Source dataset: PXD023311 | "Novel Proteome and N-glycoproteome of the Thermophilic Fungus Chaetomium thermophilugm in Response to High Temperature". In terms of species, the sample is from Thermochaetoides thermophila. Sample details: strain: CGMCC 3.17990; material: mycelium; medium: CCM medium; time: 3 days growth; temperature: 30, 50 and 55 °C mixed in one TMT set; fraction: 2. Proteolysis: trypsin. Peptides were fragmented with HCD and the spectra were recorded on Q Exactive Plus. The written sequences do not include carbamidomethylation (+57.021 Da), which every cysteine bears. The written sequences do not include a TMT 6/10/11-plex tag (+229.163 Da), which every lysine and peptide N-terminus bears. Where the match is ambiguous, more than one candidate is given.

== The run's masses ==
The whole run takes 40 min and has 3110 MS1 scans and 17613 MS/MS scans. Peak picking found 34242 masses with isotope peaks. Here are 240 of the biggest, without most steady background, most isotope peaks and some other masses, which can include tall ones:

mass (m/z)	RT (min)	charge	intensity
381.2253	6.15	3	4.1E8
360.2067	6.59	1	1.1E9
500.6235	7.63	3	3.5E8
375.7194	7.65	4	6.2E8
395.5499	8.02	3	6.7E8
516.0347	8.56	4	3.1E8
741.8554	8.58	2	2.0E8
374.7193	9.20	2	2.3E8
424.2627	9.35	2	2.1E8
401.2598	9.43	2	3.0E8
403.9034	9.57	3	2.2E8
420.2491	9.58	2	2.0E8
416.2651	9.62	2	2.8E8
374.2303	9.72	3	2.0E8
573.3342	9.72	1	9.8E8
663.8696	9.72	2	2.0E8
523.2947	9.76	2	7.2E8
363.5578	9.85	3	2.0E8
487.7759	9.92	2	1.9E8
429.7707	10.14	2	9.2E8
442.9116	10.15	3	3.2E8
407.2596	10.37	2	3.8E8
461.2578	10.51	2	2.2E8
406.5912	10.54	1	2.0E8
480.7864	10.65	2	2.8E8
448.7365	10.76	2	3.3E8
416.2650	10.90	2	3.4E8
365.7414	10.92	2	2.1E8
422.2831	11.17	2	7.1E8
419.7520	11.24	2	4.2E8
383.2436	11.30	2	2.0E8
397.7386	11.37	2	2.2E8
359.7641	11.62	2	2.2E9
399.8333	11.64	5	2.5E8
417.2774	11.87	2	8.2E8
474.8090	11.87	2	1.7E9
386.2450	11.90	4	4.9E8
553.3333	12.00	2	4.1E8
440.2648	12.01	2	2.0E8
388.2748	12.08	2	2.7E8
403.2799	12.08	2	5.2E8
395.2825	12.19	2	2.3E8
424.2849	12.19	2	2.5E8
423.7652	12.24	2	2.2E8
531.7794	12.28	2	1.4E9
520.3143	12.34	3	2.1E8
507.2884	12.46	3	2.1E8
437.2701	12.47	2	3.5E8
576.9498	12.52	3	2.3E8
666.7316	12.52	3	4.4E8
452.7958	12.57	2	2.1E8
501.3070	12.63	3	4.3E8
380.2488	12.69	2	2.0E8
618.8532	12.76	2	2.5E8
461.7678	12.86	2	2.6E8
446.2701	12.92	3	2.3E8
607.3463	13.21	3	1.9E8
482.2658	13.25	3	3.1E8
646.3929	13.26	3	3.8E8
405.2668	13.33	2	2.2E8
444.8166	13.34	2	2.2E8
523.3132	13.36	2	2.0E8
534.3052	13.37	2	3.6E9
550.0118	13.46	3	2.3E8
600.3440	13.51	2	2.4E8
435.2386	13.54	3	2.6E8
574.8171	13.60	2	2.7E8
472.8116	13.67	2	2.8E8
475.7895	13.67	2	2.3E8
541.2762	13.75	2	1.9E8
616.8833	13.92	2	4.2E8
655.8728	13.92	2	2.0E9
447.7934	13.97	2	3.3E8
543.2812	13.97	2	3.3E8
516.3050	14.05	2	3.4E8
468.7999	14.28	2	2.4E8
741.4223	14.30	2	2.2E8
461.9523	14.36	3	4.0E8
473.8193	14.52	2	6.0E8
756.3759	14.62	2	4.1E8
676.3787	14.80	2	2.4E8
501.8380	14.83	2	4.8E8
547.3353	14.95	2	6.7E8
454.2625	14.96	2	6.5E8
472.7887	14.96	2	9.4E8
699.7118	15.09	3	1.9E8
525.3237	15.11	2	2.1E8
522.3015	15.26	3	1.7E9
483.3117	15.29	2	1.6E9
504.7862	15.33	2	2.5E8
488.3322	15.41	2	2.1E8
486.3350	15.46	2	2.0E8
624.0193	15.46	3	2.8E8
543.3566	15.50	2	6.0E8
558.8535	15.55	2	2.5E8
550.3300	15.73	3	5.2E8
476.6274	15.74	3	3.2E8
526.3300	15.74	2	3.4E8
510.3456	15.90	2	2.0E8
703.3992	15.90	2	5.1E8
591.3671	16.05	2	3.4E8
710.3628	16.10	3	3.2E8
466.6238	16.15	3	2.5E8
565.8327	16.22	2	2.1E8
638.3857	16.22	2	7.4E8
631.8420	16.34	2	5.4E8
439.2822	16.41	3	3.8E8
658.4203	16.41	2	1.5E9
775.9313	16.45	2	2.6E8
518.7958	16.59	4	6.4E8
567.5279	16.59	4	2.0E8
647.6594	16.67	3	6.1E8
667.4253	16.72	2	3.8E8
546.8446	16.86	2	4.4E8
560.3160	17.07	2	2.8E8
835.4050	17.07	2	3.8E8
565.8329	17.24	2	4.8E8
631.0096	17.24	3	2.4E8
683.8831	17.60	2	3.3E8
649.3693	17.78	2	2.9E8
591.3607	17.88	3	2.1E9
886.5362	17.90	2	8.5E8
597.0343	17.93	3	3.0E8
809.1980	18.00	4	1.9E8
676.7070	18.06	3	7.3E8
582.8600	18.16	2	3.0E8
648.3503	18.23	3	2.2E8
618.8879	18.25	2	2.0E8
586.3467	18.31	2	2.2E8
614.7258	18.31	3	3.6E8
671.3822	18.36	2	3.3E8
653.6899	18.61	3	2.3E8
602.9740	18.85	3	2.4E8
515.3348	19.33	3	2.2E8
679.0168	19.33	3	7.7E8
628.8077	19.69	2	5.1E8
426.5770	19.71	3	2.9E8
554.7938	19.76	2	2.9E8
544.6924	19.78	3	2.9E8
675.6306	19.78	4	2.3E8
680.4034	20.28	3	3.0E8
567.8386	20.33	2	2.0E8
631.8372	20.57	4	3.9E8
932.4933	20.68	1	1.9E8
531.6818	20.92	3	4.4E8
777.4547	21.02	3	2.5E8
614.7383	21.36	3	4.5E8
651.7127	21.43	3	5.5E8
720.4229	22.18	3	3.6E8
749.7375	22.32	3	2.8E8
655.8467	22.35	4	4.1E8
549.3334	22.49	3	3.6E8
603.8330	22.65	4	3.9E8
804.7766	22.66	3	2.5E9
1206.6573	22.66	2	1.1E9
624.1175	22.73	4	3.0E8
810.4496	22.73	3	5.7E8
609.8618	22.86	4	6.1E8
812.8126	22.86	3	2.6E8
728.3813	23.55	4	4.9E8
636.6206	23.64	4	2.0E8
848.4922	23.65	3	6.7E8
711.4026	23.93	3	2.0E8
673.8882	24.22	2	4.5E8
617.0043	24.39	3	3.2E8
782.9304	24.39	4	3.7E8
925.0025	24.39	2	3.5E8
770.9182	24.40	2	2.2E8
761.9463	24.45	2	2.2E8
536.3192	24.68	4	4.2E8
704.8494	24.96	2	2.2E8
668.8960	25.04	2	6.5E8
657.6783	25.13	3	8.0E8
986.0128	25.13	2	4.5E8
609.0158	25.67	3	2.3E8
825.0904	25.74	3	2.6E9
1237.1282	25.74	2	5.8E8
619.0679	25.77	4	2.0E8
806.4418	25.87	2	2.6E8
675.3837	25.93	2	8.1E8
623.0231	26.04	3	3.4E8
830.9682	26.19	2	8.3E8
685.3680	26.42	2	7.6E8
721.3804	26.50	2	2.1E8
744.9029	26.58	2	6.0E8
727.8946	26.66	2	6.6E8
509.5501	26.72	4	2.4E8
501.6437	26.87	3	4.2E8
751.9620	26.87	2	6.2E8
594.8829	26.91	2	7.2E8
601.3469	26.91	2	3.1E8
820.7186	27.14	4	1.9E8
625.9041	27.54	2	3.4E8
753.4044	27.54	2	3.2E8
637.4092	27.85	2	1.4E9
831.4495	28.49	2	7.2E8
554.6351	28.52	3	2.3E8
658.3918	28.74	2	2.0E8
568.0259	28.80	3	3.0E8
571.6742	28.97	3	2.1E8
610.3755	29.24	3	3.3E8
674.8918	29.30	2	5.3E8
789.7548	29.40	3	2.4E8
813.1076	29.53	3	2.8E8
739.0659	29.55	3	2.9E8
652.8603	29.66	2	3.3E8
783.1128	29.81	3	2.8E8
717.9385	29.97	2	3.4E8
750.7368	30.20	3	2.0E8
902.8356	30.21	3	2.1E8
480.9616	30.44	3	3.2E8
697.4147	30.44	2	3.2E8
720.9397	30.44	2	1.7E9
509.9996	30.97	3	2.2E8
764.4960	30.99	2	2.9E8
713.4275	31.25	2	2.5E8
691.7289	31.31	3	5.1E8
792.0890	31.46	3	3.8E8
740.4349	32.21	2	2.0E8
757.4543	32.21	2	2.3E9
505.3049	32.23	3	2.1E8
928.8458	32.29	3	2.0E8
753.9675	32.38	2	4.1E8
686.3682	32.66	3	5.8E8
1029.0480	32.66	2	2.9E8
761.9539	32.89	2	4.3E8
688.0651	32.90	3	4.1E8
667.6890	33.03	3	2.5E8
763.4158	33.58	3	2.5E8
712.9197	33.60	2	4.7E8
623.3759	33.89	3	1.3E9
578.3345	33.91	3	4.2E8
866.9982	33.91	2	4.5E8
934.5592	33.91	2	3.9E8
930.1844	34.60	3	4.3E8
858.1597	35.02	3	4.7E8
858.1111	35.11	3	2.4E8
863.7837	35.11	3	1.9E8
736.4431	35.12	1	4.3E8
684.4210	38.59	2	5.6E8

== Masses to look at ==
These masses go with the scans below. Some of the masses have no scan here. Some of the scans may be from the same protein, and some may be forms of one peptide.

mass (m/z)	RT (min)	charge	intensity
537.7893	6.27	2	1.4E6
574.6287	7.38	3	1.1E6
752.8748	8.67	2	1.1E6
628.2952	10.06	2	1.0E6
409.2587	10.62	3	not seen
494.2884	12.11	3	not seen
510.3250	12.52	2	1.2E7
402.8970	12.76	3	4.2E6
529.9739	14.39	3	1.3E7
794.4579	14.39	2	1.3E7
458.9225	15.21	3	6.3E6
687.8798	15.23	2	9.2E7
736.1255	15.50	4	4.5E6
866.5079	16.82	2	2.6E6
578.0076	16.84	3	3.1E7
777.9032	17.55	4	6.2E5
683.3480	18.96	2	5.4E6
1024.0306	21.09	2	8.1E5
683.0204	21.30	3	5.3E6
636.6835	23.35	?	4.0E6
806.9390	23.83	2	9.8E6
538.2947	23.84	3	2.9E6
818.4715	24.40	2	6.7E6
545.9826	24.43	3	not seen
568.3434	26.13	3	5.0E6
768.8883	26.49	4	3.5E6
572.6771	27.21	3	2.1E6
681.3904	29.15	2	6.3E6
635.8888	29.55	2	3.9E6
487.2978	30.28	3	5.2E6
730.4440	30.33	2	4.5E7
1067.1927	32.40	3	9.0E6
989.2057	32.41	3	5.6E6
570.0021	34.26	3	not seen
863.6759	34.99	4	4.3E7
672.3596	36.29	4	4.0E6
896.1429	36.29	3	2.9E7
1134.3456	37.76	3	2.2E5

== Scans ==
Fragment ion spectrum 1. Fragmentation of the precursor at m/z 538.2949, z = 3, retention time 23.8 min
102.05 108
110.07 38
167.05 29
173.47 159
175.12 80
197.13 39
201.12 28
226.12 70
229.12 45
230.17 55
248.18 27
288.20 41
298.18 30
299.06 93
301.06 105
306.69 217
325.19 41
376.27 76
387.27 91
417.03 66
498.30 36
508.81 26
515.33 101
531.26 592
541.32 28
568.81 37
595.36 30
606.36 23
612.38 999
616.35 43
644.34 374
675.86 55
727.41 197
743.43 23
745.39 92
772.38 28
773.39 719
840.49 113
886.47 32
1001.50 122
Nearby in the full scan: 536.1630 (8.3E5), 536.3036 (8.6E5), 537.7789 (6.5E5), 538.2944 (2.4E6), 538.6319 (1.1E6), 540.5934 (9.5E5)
Marked peaks: 102.05 imm(E) | 175.12 y1 | 201.12 DI-28 internal | 226.12 PQ internal | 229.12 DI internal | 230.17 whole tag | 288.20 y2 | 298.18 y5-17^2+ | 306.69 y5^2+ | 325.19 PQV internal | 387.27 y3 | 498.30 y4-17 | 515.33 y4 | 531.26 b3 | 595.36 y5-17 | 612.38 y5 | 616.35 a4 | 644.34 b4 | 727.41 y6 | 745.39 a5 | 773.39 b5 | 840.49 y7 | 886.47 b6 | 1001.50 b7
Assignment: EGDIEIDPQVLR, 99%

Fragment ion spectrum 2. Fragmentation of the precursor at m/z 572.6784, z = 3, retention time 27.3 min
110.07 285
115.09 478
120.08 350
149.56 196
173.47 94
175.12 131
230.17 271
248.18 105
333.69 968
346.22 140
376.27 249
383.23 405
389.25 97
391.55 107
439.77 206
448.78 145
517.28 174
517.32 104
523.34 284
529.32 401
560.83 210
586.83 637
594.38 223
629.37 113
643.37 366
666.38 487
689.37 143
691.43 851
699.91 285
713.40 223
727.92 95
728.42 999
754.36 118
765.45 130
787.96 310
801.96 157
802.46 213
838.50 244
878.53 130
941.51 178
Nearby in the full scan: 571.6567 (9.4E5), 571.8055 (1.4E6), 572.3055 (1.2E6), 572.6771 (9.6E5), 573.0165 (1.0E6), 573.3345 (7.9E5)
Marked peaks: 110.07 imm(H) | 120.08 imm(F) | 230.17 whole tag | 333.69 b4^2+ | 346.22 y4^2+ | 376.27 y1 | 383.23 b5^2+ | 439.77 b6^2+ | 517.32 y7-17^2+ | 523.34 y2 | 529.32 b3 | 594.38 y3 | 666.38 b4 | 691.43 y4 | 765.45 b5 | 838.50 y5 | 878.53 b6
Assignment: AVEHVLFPAFK, 99%

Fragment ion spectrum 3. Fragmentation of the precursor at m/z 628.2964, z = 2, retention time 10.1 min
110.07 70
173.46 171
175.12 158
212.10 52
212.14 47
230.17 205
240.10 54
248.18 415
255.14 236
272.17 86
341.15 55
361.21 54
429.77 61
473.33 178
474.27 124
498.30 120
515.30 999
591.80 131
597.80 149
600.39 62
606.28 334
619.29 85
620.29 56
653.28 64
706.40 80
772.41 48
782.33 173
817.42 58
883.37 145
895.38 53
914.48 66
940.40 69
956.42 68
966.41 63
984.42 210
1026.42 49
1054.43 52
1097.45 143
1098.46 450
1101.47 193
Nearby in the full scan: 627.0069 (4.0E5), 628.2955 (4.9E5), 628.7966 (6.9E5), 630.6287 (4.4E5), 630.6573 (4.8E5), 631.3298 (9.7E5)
Marked peaks: 175.12 y1 | 230.17 whole tag | 255.14 y2-17 | 272.17 y2 | 474.27 y4 | 619.29 precursor-18^2+ | 653.28 b3 | 782.33 b4 | 883.37 b5 | 956.42 a6 | 966.41 b6-18 | 984.42 b6
Assignment: M(ox)M(ox)EETTPR, 99%

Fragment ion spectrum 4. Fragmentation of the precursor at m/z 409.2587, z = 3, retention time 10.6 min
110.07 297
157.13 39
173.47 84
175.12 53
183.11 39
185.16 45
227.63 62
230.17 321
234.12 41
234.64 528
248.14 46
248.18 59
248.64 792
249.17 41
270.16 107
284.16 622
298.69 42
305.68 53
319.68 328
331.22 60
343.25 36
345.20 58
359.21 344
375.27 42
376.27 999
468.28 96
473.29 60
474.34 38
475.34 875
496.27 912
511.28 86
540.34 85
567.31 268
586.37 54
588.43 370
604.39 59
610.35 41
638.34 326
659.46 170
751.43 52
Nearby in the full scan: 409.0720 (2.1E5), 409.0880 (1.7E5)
Marked peaks: 110.07 imm(H) | 230.17 whole tag | 248.64 b2^2+ | 284.16 b3^2+ | 319.68 b4^2+ | 331.22 a1 | 359.21 b1 | 376.27 y1 | 468.28 a2 | 475.34 y2 | 496.27 b2 | 567.31 b3 | 588.43 y3 | 610.35 a4 | 638.34 b4 | 659.46 y4 | 751.43 b5
Assignment: EHAALVK, 99%

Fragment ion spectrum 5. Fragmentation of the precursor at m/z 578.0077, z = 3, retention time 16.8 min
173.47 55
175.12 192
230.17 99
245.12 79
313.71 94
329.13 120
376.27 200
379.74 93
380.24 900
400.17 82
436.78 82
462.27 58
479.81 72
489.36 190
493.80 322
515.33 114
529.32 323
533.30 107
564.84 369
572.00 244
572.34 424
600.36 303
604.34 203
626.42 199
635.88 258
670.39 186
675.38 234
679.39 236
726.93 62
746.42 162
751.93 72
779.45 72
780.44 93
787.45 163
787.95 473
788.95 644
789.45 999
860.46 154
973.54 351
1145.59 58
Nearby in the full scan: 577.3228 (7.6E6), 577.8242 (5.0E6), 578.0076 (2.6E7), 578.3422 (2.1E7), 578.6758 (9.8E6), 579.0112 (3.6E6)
Marked peaks: 175.12 y1 | 230.17 whole tag | 245.12 y2-17 | 380.24 b3^2+ | 436.78 b4^2+ | 462.27 y4 | 493.80 b5^2+ | 529.32 b6^2+ | 533.30 y5 | 564.84 b7^2+ | 572.00 precursor-18^3+ | 572.34 precursor-17^3+ | 600.36 b8^2+ | 604.34 y6 | 635.88 b9^2+ | 670.39 b10-18^2+ | 675.38 y7 | 679.39 b10^2+ | 726.93 b11-18^2+ | 746.42 y8 | 779.45 b12^2+ | 860.46 y9 | 973.54 y10 | 1145.59 y12
Assignment: KGN(deam)LNAAAASLSR, 98%

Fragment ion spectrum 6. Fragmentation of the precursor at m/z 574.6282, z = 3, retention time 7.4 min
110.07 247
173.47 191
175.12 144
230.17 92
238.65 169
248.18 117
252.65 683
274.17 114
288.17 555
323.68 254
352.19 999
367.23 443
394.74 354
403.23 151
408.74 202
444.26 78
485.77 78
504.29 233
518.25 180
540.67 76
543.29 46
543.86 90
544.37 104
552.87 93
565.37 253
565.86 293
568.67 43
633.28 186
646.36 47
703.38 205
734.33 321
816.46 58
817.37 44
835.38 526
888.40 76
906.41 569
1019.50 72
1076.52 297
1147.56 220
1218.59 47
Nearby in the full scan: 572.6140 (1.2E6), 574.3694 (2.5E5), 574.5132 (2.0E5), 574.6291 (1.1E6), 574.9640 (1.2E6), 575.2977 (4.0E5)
Marked peaks: 110.07 imm(H) | 175.12 y1 | 230.17 whole tag | 252.65 b2^2+ | 288.17 b3^2+ | 323.68 b4^2+ | 352.19 b5^2+ | 367.23 b1 | 403.23 y3 | 408.74 b6^2+ | 444.26 b7^2+ | 485.77 b8-18^2+ | 504.29 b2 | 518.25 y4 | 633.28 y5 | 646.36 b4 | 703.38 b5 | 734.33 y6 | 816.46 b6 | 817.37 y7-18 | 835.38 y7 | 888.40 y8-18 | 906.41 y8 | 1019.50 y9 | 1076.52 y10 | 1147.56 y11 | 1218.59 y12
Assignment: HHAAGLATTDDVER, 99%

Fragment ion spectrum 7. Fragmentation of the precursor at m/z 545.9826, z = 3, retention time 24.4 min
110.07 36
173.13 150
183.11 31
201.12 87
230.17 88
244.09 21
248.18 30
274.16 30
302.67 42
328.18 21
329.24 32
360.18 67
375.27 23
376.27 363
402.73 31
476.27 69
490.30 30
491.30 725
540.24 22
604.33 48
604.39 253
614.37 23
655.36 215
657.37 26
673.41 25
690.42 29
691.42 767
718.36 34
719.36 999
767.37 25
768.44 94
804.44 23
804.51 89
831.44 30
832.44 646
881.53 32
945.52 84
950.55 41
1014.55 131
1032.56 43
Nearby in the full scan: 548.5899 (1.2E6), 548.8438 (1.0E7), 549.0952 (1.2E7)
Marked peaks: 173.13 IS-28 internal | 183.11 IS-18 internal | 201.12 IS internal | 230.17 whole tag | 244.09 AGD internal | 329.24 b1 | 376.27 y1 | 476.27 b2 | 491.30 y2 | 604.33 b4 | 604.39 y3 | 655.36 b5-64 | 673.41 y4-18 | 691.42 y4 | 719.36 b5 | 768.44 b6-64 | 832.44 b6 | 881.53 b7-64 | 945.52 b7 | 1014.55 b8-18 | 1032.56 b8
Assignment: VM(ox)AGDIISIDK, 99%

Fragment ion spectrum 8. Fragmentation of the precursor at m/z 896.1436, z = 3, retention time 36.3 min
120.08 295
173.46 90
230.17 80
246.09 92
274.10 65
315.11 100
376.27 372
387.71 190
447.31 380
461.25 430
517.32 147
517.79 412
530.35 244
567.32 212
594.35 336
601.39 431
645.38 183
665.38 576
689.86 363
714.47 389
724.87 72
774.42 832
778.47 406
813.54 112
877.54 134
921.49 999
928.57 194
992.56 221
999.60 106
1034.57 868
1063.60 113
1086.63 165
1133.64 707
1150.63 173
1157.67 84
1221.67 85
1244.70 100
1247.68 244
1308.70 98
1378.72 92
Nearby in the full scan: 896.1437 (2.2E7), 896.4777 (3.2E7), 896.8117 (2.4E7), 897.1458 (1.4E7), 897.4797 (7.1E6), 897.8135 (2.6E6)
Marked peaks: 120.08 imm(F) | 230.17 whole tag | 246.09 NM internal | 274.10 SAD internal | 376.27 y1 | 447.31 y2 | 517.32 b3 | 530.35 y3-64 | 594.35 y3 | 601.39 y4-64 | 645.38 b4 | 665.38 y4 | 714.47 y5-64 | 774.42 b5 | 778.47 y5 | 813.54 y6-64 | 877.54 y6 | 921.49 b6 | 928.57 y7-64 | 992.56 y7 | 999.60 y8-64 | 1034.57 b7 | 1063.60 y8 | 1086.63 y9-64 | 1133.64 b8 | 1150.63 y9 | 1157.67 y10-64 | 1221.67 y10 | 1244.70 y11-64 | 1247.68 b9 | 1308.70 y11 | 1378.72 b10
Assignment: STVQEFLVNMSASADVLAM(ox)AK, 99%

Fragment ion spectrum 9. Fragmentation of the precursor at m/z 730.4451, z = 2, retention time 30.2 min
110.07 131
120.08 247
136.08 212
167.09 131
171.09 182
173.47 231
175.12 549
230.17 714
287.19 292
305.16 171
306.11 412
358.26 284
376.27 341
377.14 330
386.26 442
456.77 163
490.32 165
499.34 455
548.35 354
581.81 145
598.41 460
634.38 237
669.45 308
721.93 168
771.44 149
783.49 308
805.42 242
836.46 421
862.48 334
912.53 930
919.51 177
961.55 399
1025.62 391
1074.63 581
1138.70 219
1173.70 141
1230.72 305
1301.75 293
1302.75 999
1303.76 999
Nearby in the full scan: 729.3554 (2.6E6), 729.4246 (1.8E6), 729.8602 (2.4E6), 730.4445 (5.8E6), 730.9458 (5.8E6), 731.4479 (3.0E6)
Marked peaks: 120.08 imm(F) | 175.12 y1 | 230.17 whole tag | 287.19 b1 | 305.16 y2-17 | 358.26 a2 | 386.26 b2 | 499.34 b3 | 548.35 y4 | 598.41 b4 | 669.45 b5 | 721.93 precursor-17^2+ | 783.49 b6 | 862.48 y7 | 912.53 b7 | 961.55 y8 | 1025.62 b8 | 1074.63 y9 | 1138.70 b9 | 1173.70 y10
Assignment: GVIVANEILFR, 99%

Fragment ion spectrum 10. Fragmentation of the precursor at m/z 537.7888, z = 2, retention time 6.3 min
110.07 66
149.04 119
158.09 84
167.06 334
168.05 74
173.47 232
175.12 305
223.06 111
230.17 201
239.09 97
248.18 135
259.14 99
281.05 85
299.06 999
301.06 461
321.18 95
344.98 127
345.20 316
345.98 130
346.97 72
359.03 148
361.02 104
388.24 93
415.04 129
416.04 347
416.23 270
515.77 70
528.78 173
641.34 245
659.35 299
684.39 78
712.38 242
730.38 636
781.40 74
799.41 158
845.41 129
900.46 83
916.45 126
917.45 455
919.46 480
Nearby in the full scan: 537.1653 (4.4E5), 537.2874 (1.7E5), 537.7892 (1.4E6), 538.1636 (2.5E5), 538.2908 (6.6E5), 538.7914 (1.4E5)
Marked peaks: 158.09 y1-17 | 175.12 y1 | 230.17 whole tag | 259.14 y2-17 | 321.18 y6-18^2+ | 345.20 b1 | 388.24 a2 | 416.23 b2 | 528.78 precursor-18^2+ | 641.34 b4 | 659.35 y6 | 684.39 a5 | 712.38 b5 | 730.38 y7 | 781.40 b6-18 | 799.41 b6 | 900.46 b7
Assignment: DAPQASTR, 99%

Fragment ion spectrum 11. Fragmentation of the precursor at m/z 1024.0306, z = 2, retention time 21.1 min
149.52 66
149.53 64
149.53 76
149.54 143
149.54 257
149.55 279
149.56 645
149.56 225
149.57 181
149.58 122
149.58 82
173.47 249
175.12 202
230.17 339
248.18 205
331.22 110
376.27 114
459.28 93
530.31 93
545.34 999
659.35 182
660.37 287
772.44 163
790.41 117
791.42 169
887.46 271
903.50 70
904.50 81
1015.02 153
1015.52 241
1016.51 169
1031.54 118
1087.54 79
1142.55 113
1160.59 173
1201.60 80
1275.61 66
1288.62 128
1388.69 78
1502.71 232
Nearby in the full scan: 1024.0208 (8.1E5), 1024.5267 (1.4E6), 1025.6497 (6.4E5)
Marked peaks: 175.12 y1 | 230.17 whole tag | 331.22 b1 | 459.28 b2 | 530.31 b3 | 545.34 y5 | 659.35 b4 | 660.37 y6 | 772.44 b5 | 887.46 b6 | 1015.02 precursor-18^2+ | 1015.52 precursor-17^2+ | 1016.51 b7 | 1031.54 y10 | 1087.54 b8 | 1160.59 y11 | 1275.61 y12 | 1288.62 b10 | 1388.69 y13 | 1502.71 b12
Assignment: TQAEIDEANSVN(deam)VASLR, 99%

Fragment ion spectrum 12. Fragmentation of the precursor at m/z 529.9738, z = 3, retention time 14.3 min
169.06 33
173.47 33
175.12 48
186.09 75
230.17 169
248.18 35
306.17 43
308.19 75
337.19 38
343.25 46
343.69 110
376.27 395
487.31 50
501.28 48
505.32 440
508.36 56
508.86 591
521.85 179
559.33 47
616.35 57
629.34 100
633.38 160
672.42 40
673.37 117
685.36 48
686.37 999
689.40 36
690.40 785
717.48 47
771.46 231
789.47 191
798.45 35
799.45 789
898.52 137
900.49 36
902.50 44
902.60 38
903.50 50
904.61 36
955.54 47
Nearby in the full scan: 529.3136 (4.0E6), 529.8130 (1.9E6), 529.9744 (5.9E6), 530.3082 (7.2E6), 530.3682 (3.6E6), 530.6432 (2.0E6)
Marked peaks: 186.09 QG internal | 230.17 whole tag | 308.19 y3-18^2+ | 337.19 y4-17^2+ | 376.27 y1 | 487.31 y2-18 | 501.28 b3 | 505.32 y2 | 616.35 y3-17 | 629.34 b4 | 633.38 y3 | 673.37 y4-17 | 686.37 b5 | 690.40 y4 | 771.46 y5-18 | 789.47 y5 | 799.45 b6 | 898.52 b7 | 955.54 b8
Assignment: PSSQGLVGQEK, 99%

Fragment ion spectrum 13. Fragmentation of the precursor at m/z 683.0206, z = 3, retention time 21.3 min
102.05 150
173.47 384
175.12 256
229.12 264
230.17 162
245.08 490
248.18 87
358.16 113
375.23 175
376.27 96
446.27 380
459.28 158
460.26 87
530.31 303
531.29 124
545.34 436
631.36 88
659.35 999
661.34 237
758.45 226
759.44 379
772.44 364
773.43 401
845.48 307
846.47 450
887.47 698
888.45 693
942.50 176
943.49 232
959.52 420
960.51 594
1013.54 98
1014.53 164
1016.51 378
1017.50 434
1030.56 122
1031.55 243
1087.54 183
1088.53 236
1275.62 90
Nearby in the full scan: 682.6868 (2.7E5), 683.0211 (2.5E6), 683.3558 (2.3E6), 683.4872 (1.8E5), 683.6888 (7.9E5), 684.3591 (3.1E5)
The same neutral mass as scan 11, in a different charge state and at about the same time. The peaks in common include that scan's b5, b6, b7, b8, y1, y5, y10 and y12.
Marked peaks: 102.05 imm(E) | 175.12 y1 | 229.12 ID internal | 230.17 whole tag | 245.08 DE internal | 358.16 EID internal | 375.23 y3 | 446.27 y4 | 459.28 b2 | 530.31 b3 | 545.34 y5 | 631.36 a4 | 659.35 b4 | 759.44 y7 | 772.44 b5 | 846.47 y8 | 887.47 b6 | 942.50 y9-18 | 943.49 y9-17 | 960.51 y9 | 1013.54 y10-18 | 1014.53 y10-17 | 1016.51 b7 | 1031.55 y10 | 1087.54 b8 | 1275.62 y12
Assignment: TQAEIDEANSVN(deam)VASLR, 85% / TQAEIDEAN(deam)SVNVASLR, 5%
The doubt is over which residue is modified.

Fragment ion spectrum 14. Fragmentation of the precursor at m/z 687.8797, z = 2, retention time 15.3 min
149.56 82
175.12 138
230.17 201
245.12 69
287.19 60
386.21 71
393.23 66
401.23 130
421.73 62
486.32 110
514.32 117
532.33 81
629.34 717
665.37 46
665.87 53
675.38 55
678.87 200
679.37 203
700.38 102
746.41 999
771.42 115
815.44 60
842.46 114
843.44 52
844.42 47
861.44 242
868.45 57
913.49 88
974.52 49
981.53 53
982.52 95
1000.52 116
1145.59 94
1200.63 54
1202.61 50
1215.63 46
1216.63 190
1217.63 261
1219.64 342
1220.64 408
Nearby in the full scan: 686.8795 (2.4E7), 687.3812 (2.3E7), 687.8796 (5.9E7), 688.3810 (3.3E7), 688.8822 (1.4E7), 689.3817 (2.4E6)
Relative to scan 5, this peptide measures about 357.26 Da lighter. Recurring here: that scan's y1, y7 and y8.
Marked peaks: 175.12 y1 | 230.17 whole tag | 245.12 y2-17 | 287.19 b1 | 401.23 b2 | 486.32 a3 | 514.32 b3 | 629.34 b4 | 675.38 y7 | 678.87 precursor-18^2+ | 679.37 precursor-17^2+ | 700.38 b5 | 746.41 y8 | 771.42 b6 | 842.46 b7 | 844.42 y9-17 | 861.44 y9 | 913.49 b8 | 974.52 y10 | 982.52 b9-18 | 1000.52 b9 | 1200.63 b11
Assignment: GNLN(deam)AAAASLSR, 99%

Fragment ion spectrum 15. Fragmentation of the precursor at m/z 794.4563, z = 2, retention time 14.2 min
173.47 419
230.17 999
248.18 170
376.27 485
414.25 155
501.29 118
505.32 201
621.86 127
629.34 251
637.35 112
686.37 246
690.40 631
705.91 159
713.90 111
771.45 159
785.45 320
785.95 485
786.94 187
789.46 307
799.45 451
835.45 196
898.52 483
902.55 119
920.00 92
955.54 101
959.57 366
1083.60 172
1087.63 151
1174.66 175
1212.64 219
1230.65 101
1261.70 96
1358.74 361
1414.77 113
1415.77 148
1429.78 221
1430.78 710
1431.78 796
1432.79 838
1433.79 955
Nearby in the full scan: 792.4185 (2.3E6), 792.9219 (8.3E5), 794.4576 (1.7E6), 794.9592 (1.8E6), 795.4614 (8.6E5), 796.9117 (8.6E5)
Same neutral mass as scan 12, at another charge and at about the same time. The peaks in common include scan 12's b5, b6, b7, b8, y1, y2, y4 and y5.
Marked peaks: 230.17 whole tag | 376.27 y1 | 414.25 b2 | 501.29 b3 | 505.32 y2 | 629.34 b4 | 686.37 b5 | 690.40 y4 | 771.45 y5-18 | 785.45 precursor-18^2+ | 785.95 precursor-17^2+ | 789.46 y5 | 799.45 b6 | 898.52 b7 | 902.55 y6 | 955.54 b8 | 959.57 y7 | 1083.60 b9 | 1087.63 y8 | 1174.66 y9 | 1212.64 b10 | 1261.70 y10
Assignment: PSSQGLVGQEK, 99%

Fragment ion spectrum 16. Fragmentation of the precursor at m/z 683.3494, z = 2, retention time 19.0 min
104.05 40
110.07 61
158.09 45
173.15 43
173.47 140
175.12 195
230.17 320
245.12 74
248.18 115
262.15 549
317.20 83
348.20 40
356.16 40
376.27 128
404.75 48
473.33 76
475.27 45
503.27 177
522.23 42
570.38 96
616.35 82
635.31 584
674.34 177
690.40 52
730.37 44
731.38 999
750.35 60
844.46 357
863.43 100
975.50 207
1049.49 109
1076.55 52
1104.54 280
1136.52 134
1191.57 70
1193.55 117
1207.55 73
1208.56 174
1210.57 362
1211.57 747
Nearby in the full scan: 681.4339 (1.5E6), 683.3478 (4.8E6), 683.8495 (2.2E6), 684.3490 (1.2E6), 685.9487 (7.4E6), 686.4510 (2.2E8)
Marked peaks: 104.05 imm(M) | 158.09 y1-17 | 175.12 y1 | 230.17 whole tag | 245.12 y2-17 | 262.15 y2 | 317.20 b1 | 475.27 a3 | 503.27 b3 | 522.23 y4 | 616.35 b4 | 635.31 y5 | 674.34 precursor-18^2+ | 731.38 b5 | 750.35 y6 | 844.46 b6 | 863.43 y7 | 975.50 b7 | 1049.49 y9 | 1076.55 a8 | 1104.54 b8 | 1191.57 b9
Assignment: SGEIDIMESR, 99%

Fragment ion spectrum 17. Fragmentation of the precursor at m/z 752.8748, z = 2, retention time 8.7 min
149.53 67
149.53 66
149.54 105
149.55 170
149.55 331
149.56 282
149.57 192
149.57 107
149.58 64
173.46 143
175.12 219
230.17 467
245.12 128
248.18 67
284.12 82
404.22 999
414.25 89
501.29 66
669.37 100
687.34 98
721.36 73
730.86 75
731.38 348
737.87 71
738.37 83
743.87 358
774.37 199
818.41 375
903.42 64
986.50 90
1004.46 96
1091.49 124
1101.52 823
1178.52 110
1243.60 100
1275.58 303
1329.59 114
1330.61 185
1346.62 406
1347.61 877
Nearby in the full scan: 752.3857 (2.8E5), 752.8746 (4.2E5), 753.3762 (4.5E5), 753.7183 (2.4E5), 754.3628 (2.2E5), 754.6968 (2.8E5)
Marked peaks: 175.12 y1 | 230.17 whole tag | 245.12 y2-17 | 284.12 PAD internal | 404.22 y4 | 414.25 b2 | 501.29 b3 | 687.34 y7 | 731.38 b5 | 743.87 precursor-18^2+ | 774.37 y8 | 818.41 b6 | 903.42 y9 | 986.50 b8 | 1004.46 y10 | 1091.49 y11 | 1101.52 b9 | 1178.52 y12 | 1243.60 b11
Assignment: PSSTESPADAASR, 99%

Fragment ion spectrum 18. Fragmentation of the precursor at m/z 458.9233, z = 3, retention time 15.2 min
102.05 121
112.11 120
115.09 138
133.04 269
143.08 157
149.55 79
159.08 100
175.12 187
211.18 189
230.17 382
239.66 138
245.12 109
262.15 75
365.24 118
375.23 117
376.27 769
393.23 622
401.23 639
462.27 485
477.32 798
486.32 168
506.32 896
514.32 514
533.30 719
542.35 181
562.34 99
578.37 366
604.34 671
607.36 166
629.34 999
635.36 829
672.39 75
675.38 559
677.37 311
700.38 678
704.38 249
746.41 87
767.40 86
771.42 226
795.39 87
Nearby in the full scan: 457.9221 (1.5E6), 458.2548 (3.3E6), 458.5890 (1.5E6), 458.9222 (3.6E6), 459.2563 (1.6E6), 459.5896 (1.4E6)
Same neutral mass as scan 14, at another charge and at about the same time. Recurring here: scan 14's b2, b3, b4, b5, b6, y1, y7 and y8.
Marked peaks: 115.09 AA-28 internal | 143.08 AA internal | 159.08 AS internal | 175.12 y1 | 230.17 whole tag | 245.12 y2-17 | 262.15 y2 | 375.23 y3 | 401.23 b2 | 462.27 y4 | 486.32 a3 | 514.32 b3 | 533.30 y5 | 604.34 y6 | 629.34 b4 | 672.39 a5 | 675.38 y7 | 700.38 b5 | 746.41 y8 | 771.42 b6
Assignment: GNLN(deam)AAAASLSR, 99%

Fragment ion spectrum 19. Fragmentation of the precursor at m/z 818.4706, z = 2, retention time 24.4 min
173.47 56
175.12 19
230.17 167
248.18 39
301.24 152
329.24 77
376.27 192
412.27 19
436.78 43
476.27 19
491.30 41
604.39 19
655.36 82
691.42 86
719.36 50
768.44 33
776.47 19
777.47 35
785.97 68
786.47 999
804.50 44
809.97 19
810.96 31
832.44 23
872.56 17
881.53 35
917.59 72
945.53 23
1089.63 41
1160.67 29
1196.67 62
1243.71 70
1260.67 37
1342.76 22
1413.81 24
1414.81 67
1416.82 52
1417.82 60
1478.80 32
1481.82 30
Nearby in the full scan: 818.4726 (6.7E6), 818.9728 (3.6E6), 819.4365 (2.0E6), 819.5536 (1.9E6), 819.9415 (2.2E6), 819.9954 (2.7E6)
Same neutral mass as scan 7, at another charge and at about the same time. Shared peaks include scan 7's b2, b5, b6, b7, y1, y2, y3 and y4.
Marked peaks: 230.17 whole tag | 301.24 a1 | 329.24 b1 | 376.27 y1 | 412.27 b2-64 | 476.27 b2 | 491.30 y2 | 604.39 y3 | 655.36 b5-64 | 691.42 y4 | 719.36 b5 | 768.44 b6-64 | 786.47 precursor-64^2+ | 804.50 y5 | 832.44 b6 | 881.53 b7-64 | 917.59 y6 | 945.53 b7 | 1089.63 y8 | 1160.67 y9 | 1196.67 b10-64 | 1243.71 y10-64 | 1260.67 b10
Assignment: VM(ox)AGDIISIDK, 99%

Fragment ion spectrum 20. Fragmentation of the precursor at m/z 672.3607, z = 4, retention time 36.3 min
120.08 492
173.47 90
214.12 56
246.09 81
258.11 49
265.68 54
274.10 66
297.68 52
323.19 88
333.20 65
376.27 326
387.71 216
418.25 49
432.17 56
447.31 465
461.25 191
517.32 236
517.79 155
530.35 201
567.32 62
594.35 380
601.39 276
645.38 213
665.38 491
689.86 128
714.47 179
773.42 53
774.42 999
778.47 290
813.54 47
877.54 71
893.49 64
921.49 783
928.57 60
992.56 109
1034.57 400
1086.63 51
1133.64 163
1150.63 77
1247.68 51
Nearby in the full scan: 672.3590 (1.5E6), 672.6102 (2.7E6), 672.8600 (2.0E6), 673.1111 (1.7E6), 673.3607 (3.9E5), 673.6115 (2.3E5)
The same neutral mass as scan 8, in a different charge state and at about the same time. Shared peaks include that scan's y1, y2, y3, y4, y5, y6, y7 and y9.
Marked peaks: 120.08 imm(F) | 214.12 VN internal | 246.09 NM internal | 258.11 QE internal | 265.68 y3-64^2+ | 274.10 SAD internal | 297.68 y3^2+ | 333.20 y4^2+ | 376.27 y1 | 418.25 b2 | 447.31 y2 | 517.32 b3 | 530.35 y3-64 | 594.35 y3 | 601.39 y4-64 | 645.38 b4 | 665.38 y4 | 714.47 y5-64 | 774.42 b5 | 778.47 y5 | 813.54 y6-64 | 877.54 y6 | 893.49 a6 | 921.49 b6 | 928.57 y7-64 | 992.56 y7 | 1034.57 b7 | 1086.63 y9-64 | 1133.64 b8 | 1150.63 y9 | 1247.68 b9
Assignment: STVQEFLVNMSASADVLAM(ox)AK, 99%

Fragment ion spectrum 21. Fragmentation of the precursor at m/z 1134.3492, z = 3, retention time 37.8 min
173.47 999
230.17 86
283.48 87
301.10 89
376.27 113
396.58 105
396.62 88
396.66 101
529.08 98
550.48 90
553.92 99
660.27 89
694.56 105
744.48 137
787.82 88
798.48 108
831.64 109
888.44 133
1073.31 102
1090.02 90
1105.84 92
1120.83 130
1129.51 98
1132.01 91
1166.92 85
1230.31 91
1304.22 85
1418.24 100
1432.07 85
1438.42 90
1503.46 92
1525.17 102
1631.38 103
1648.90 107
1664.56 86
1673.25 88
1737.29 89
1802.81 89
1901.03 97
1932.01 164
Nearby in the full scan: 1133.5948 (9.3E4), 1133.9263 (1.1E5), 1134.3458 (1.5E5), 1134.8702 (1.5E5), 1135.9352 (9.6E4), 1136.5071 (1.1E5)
Marked peaks: none
Assignment: not identified

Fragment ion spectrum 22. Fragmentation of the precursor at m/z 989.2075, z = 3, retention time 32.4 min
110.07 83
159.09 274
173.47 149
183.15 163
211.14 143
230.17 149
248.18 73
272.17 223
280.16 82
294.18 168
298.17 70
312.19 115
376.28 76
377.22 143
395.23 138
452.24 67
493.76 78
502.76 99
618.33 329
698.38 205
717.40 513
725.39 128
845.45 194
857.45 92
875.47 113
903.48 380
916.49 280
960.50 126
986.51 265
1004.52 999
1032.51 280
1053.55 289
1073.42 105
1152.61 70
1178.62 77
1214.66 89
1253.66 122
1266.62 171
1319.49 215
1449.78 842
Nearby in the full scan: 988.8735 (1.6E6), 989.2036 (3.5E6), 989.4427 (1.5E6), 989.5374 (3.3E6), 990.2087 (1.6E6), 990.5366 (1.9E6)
Marked peaks: 110.07 imm(H) | 159.09 imm(W) | 183.15 PI-28 internal | 211.14 PI internal | 230.17 whole tag | 272.17 y2 | 280.16 TVP-18 internal | 294.18 TPI-18 internal | 298.17 TVP internal | 312.19 TPI internal | 618.33 b4 | 698.38 y6 | 717.40 b5 | 725.39 y13^2+ | 845.45 y7 | 903.48 b6 | 916.49 y8 | 986.51 b7-18 | 1004.52 b7 | 1053.55 y9 | 1152.61 y10 | 1214.66 b9 | 1253.66 y11 | 1449.78 y13
Assignment: SVSDVWTPITTVPVTVHAFPSLEPR selected as M+1, 99%

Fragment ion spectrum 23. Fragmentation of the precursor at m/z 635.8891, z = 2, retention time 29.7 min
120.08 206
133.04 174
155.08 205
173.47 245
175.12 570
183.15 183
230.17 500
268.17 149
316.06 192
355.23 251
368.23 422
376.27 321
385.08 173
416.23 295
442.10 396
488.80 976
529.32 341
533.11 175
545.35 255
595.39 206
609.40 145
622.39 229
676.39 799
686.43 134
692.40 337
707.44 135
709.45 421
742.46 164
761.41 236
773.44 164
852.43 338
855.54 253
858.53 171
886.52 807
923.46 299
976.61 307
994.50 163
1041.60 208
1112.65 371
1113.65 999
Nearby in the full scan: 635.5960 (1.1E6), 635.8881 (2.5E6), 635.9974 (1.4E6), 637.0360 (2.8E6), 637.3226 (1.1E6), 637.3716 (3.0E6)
Marked peaks: 120.08 imm(F) | 175.12 y1 | 230.17 whole tag | 368.23 y3-17 | 416.23 b2 | 529.32 b3 | 595.39 y5 | 676.39 b4 | 742.46 y6 | 773.44 b5 | 855.54 y7 | 858.53 a6 | 886.52 b6
Assignment: GEIFPLPIR, 95%

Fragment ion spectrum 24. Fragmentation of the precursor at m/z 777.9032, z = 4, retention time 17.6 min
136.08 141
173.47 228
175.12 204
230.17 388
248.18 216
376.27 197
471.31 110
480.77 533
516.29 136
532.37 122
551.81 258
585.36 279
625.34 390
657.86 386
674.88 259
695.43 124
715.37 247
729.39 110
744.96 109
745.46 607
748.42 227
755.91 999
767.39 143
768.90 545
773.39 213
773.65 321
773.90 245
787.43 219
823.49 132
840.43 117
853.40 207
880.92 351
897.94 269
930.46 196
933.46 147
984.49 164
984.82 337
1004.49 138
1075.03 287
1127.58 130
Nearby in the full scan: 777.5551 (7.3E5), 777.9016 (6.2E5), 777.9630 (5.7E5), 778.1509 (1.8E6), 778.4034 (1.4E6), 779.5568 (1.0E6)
Marked peaks: 175.12 y1 | 230.17 whole tag | 480.77 b4^2+ | 516.29 b5^2+ | 551.81 b6^2+ | 625.34 b7^2+ | 657.86 y13^2+ | 674.88 b8^2+ | 715.37 y14^2+ | 773.39 precursor-18^4+ | 773.65 precursor-17^4+ | 773.90 precursor-17^4+ iso1 | 787.43 y7 | 840.43 b11^2+ | 880.92 y17^2+ | 897.94 b12^2+ | 930.46 y18^2+ | 933.46 b13^2+ | 1075.03 y21^2+ | 1127.58 y11-17
Assignment: EKEDAAFVSEDDAVSGGRPSVETVR, 90%

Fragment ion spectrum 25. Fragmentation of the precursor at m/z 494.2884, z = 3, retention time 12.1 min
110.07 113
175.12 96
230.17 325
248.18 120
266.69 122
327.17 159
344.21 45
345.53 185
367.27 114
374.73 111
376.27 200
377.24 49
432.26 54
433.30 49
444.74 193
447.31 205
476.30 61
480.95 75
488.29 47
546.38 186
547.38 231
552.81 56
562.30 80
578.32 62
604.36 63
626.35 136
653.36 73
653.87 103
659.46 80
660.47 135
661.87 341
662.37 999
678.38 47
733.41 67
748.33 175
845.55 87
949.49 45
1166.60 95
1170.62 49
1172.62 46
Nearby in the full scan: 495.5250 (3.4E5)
Marked peaks: 175.12 y1 | 230.17 whole tag | 266.69 y2^2+ | 374.73 y4^2+ | 377.24 b1 | 476.30 b2 | 488.29 precursor-18^3+ | 552.81 y7^2+ | 604.36 b3 | 733.41 b4 | 949.49 b6
Assignment: FVQESEKR, 90%

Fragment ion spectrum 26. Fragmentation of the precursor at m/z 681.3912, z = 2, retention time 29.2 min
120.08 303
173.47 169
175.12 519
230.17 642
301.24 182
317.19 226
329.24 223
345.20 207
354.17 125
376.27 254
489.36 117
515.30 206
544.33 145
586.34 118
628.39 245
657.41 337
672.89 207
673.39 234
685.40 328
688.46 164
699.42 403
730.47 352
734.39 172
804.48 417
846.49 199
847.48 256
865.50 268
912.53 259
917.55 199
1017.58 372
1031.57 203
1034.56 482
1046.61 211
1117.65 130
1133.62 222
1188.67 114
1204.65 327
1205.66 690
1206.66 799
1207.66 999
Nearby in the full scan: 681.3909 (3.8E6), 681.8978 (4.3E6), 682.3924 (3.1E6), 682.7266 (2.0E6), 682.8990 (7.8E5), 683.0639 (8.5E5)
Marked peaks: 120.08 imm(F) | 175.12 y1 | 230.17 whole tag | 345.20 b1 | 515.30 b3 | 628.39 b4 | 699.42 b5 | 734.39 y7 | 846.49 b6 | 847.48 y8 | 1017.58 y10 | 1031.57 b8
Assignment: DGLLAFANVGR, 99%

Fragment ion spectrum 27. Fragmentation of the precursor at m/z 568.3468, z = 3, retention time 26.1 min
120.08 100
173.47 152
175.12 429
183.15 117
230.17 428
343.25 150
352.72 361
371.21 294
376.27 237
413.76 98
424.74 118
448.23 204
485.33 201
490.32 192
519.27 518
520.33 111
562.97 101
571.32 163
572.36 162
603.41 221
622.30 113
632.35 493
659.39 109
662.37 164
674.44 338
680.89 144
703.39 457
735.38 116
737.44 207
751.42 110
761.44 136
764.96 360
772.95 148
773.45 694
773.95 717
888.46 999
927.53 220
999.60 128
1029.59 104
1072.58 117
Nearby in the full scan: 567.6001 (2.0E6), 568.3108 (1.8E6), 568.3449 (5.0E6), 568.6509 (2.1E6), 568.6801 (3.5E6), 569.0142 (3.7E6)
Marked peaks: none
Assignment: unidentified

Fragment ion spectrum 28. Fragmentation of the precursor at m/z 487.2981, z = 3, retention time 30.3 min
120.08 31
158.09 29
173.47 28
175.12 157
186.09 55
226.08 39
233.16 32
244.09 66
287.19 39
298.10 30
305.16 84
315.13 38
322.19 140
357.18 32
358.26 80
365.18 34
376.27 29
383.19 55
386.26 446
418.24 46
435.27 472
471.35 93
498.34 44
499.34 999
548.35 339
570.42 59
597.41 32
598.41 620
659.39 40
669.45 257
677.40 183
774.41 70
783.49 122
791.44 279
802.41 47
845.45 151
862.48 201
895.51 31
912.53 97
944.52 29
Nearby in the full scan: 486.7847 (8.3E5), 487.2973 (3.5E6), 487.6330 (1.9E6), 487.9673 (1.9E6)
Same neutral mass as scan 9, at another charge and at about the same time. Shared peaks include that scan's b3, b4, b5, b6, b7, y1, y4 and y7.
Marked peaks: 120.08 imm(F) | 158.09 y1-17 | 175.12 y1 | 186.09 AN internal | 226.08 NE-18 internal | 244.09 NE internal | 287.19 b1 | 305.16 y2-17 | 315.13 ANE internal | 322.19 y2 | 357.18 NEI internal | 358.26 a2 | 386.26 b2 | 418.24 y3-17 | 435.27 y3 | 471.35 a3 | 499.34 b3 | 548.35 y4 | 570.42 a4 | 598.41 b4 | 659.39 y5-18 | 669.45 b5 | 677.40 y5 | 774.41 y6-17 | 783.49 b6 | 791.44 y6 | 845.45 y7-17 | 862.48 y7 | 895.51 b7-17 | 912.53 b7 | 944.52 y8-17
Assignment: GVIVANEILFR, 99%

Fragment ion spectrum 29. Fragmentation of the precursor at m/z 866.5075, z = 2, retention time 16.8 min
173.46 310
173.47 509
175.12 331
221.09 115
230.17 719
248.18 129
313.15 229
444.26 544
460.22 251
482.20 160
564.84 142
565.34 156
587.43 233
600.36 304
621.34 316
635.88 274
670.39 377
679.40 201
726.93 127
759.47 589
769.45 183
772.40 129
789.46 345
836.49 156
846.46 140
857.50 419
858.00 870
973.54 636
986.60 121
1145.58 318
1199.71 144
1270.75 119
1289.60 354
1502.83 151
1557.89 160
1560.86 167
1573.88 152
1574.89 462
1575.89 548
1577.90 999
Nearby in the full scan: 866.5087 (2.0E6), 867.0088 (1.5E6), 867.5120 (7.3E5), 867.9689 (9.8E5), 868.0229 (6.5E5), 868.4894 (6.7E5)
Same neutral mass as scan 5, in a different charge state and at about the same time. Shared peaks include scan 5's b7^2+, b8^2+, b9^2+, b10^2+, y1, y10 and y12.
Marked peaks: 175.12 y1 | 230.17 whole tag | 444.26 y4-18 | 564.84 b7^2+ | 565.34 b7^2+ iso1 | 587.43 b1 | 600.36 b8^2+ | 635.88 b9^2+ | 670.39 b10-18^2+ | 679.40 b10^2+ | 726.93 b11-18^2+ | 759.47 b3 | 857.50 precursor-18^2+ | 858.00 precursor-17^2+ | 973.54 y10 | 986.60 b5 | 1145.58 y12 | 1199.71 b8 | 1270.75 b9 | 1557.89 b12
Assignment: KGN(deam)LNAAAASLSR, 99%

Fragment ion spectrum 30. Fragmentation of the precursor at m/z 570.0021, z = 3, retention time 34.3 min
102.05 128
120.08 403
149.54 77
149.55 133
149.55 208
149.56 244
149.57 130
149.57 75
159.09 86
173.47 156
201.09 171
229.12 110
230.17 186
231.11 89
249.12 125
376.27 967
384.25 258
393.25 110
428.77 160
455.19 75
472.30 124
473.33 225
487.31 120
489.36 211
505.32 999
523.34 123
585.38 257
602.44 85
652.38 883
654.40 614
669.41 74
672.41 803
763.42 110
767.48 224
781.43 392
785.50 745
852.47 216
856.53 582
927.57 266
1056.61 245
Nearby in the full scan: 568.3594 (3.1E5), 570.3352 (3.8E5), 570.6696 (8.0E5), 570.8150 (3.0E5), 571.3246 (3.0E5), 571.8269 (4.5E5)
Marked peaks: 102.05 imm(E) | 120.08 imm(F) | 201.09 AE internal | 230.17 whole tag | 376.27 y1 | 472.30 b2 | 487.31 y2-18 | 505.32 y2 | 585.38 b3 | 652.38 y3 | 654.40 b4-18 | 672.41 b4 | 763.42 y4-18 | 767.48 b5-18 | 781.43 y4 | 785.50 b5 | 852.47 y5 | 856.53 b6 | 927.57 b7 | 1056.61 b8
Assignment: ELLSLAAEFEK, 99%

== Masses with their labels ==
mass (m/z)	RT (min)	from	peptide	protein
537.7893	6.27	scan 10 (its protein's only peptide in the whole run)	DAPQASTR	Phosphodiesterase (G0S6J4) (rests on one peptide)
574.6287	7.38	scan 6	HHAAGLATTDDVER	Putative transporter protein (G0S312)
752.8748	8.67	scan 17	PSSTESPADAASR	Putative phosphoinositide binding protein (G0S7L6)
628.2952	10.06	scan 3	M(ox)M(ox)EETTPR	Putative transporter protein (G0S312)
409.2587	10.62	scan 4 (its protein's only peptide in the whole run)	EHAALVK	Nuclear speckle splicing regulatory protein 1 N-terminal domain-containing protein (G0S515) (rests on one peptide)
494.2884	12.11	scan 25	FVQESEKR	RuvB-like helicase (G0RYC2)
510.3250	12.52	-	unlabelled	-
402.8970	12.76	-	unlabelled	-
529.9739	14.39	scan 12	PSSQGLVGQEK	RuvB-like helicase (G0RYC2)
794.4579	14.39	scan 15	PSSQGLVGQEK	RuvB-like helicase (G0RYC2)
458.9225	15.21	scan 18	GNLN(deam)AAAASLSR	Putative transporter protein (G0S312)
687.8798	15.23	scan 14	GNLN(deam)AAAASLSR	Putative transporter protein (G0S312)
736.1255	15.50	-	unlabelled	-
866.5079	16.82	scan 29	KGN(deam)LNAAAASLSR	Putative transporter protein (G0S312)
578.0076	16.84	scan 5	KGN(deam)LNAAAASLSR	Putative transporter protein (G0S312)
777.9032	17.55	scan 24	EKEDAAFVSEDDAVSGGRPSVETVR	Uncharacterized protein (G0S8Z4)
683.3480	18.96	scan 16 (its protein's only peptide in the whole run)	SGEIDIMESR	Hydrolase-like protein (G0S0Q4) (rests on one peptide)
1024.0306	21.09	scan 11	TQAEIDEANSVN(deam)VASLR	Cytochrome b-c1 complex subunit Rieske, mitochondrial (G0S7E0)
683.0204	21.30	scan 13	TQAEIDEANSVN(deam)VASLR (site uncertain)	Cytochrome b-c1 complex subunit Rieske, mitochondrial (G0S7E0)
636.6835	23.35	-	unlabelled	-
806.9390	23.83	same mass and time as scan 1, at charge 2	EGDIEIDPQVLR	Putative phosphoinositide binding protein (G0S7L6)
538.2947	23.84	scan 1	EGDIEIDPQVLR	Putative phosphoinositide binding protein (G0S7L6)
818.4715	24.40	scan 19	VM(ox)AGDIISIDK	RuvB-like helicase (G0RYC2)
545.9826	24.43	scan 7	VM(ox)AGDIISIDK	RuvB-like helicase (G0RYC2)
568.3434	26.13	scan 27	unlabelled	-
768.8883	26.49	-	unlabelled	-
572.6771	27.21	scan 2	AVEHVLFPAFK	Putative DNA mismatch repair protein (G0S5R8)
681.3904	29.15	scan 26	DGLLAFANVGR	Uncharacterized protein (G0S8Z4)
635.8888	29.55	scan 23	GEIFPLPIR	Putative transporter protein (G0S312)
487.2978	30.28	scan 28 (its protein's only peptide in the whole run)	GVIVANEILFR	glucan endo-1,3-beta-D-glucosidase (G0RZS2) (rests on one peptide)
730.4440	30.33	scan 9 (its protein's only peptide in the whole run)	GVIVANEILFR	glucan endo-1,3-beta-D-glucosidase (G0RZS2) (rests on one peptide)
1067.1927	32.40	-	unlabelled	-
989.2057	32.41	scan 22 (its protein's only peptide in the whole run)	SVSDVWTPITTVPVTVHAFPSLEPR selected as M+1	Large ribosomal subunit protein uL4m (G0S7V1) (rests on one peptide)
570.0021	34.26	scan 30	ELLSLAAEFEK	Putative DNA mismatch repair protein (G0S5R8)
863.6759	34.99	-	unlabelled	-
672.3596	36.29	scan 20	STVQEFLVNMSASADVLAM(ox)AK	Cytochrome b-c1 complex subunit Rieske, mitochondrial (G0S7E0)
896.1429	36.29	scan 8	STVQEFLVNMSASADVLAM(ox)AK	Cytochrome b-c1 complex subunit Rieske, mitochondrial (G0S7E0)
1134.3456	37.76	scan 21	unlabelled	-

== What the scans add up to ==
- Scans 1 and 17: 2 peptides of Putative phosphoinositide binding protein (CTHT_0036770, G0S7L6, Chaetomium thermophilum). These scans cover residues 423-434 and 445-457 of its 587 residues.
- Scans 2 and 30: 2 peptides of Putative DNA mismatch repair protein (CTHT_0033380, G0S5R8, Chaetomium thermophilum). These scans cover residues 556-566 and 692-702 of its 732 residues.
- Scans 3, 5, 6, 14, 18, 23 and 29: 5 peptides of Putative transporter protein (CTHT_0019260, G0S312, Chaetomium thermophilum). These scans cover residues 136-149, 358-370, 563-571 and 641-648 of its 680 residues.
- Scans 7, 12, 15, 19 and 25: 3 peptides of RuvB-like helicase (CTHT_0006170, G0RYC2, Chaetomium thermophilum). These scans cover residues 41-51, 186-196 and 441-448 of its 488 residues.
- Scans 8, 11, 13 and 20: 2 peptides of Cytochrome b-c1 complex subunit Rieske, mitochondrial (CTHT_0036520, G0S7E0, Chaetomium thermophilum). These scans cover residues 91-111 and 140-156 of its 235 residues.
- Scans 24 and 26: 2 peptides of Uncharacterized protein (CTHT_0043980, G0S8Z4, Chaetomium thermophilum). These scans cover residues 229-239 and 343-367 of its 705 residues.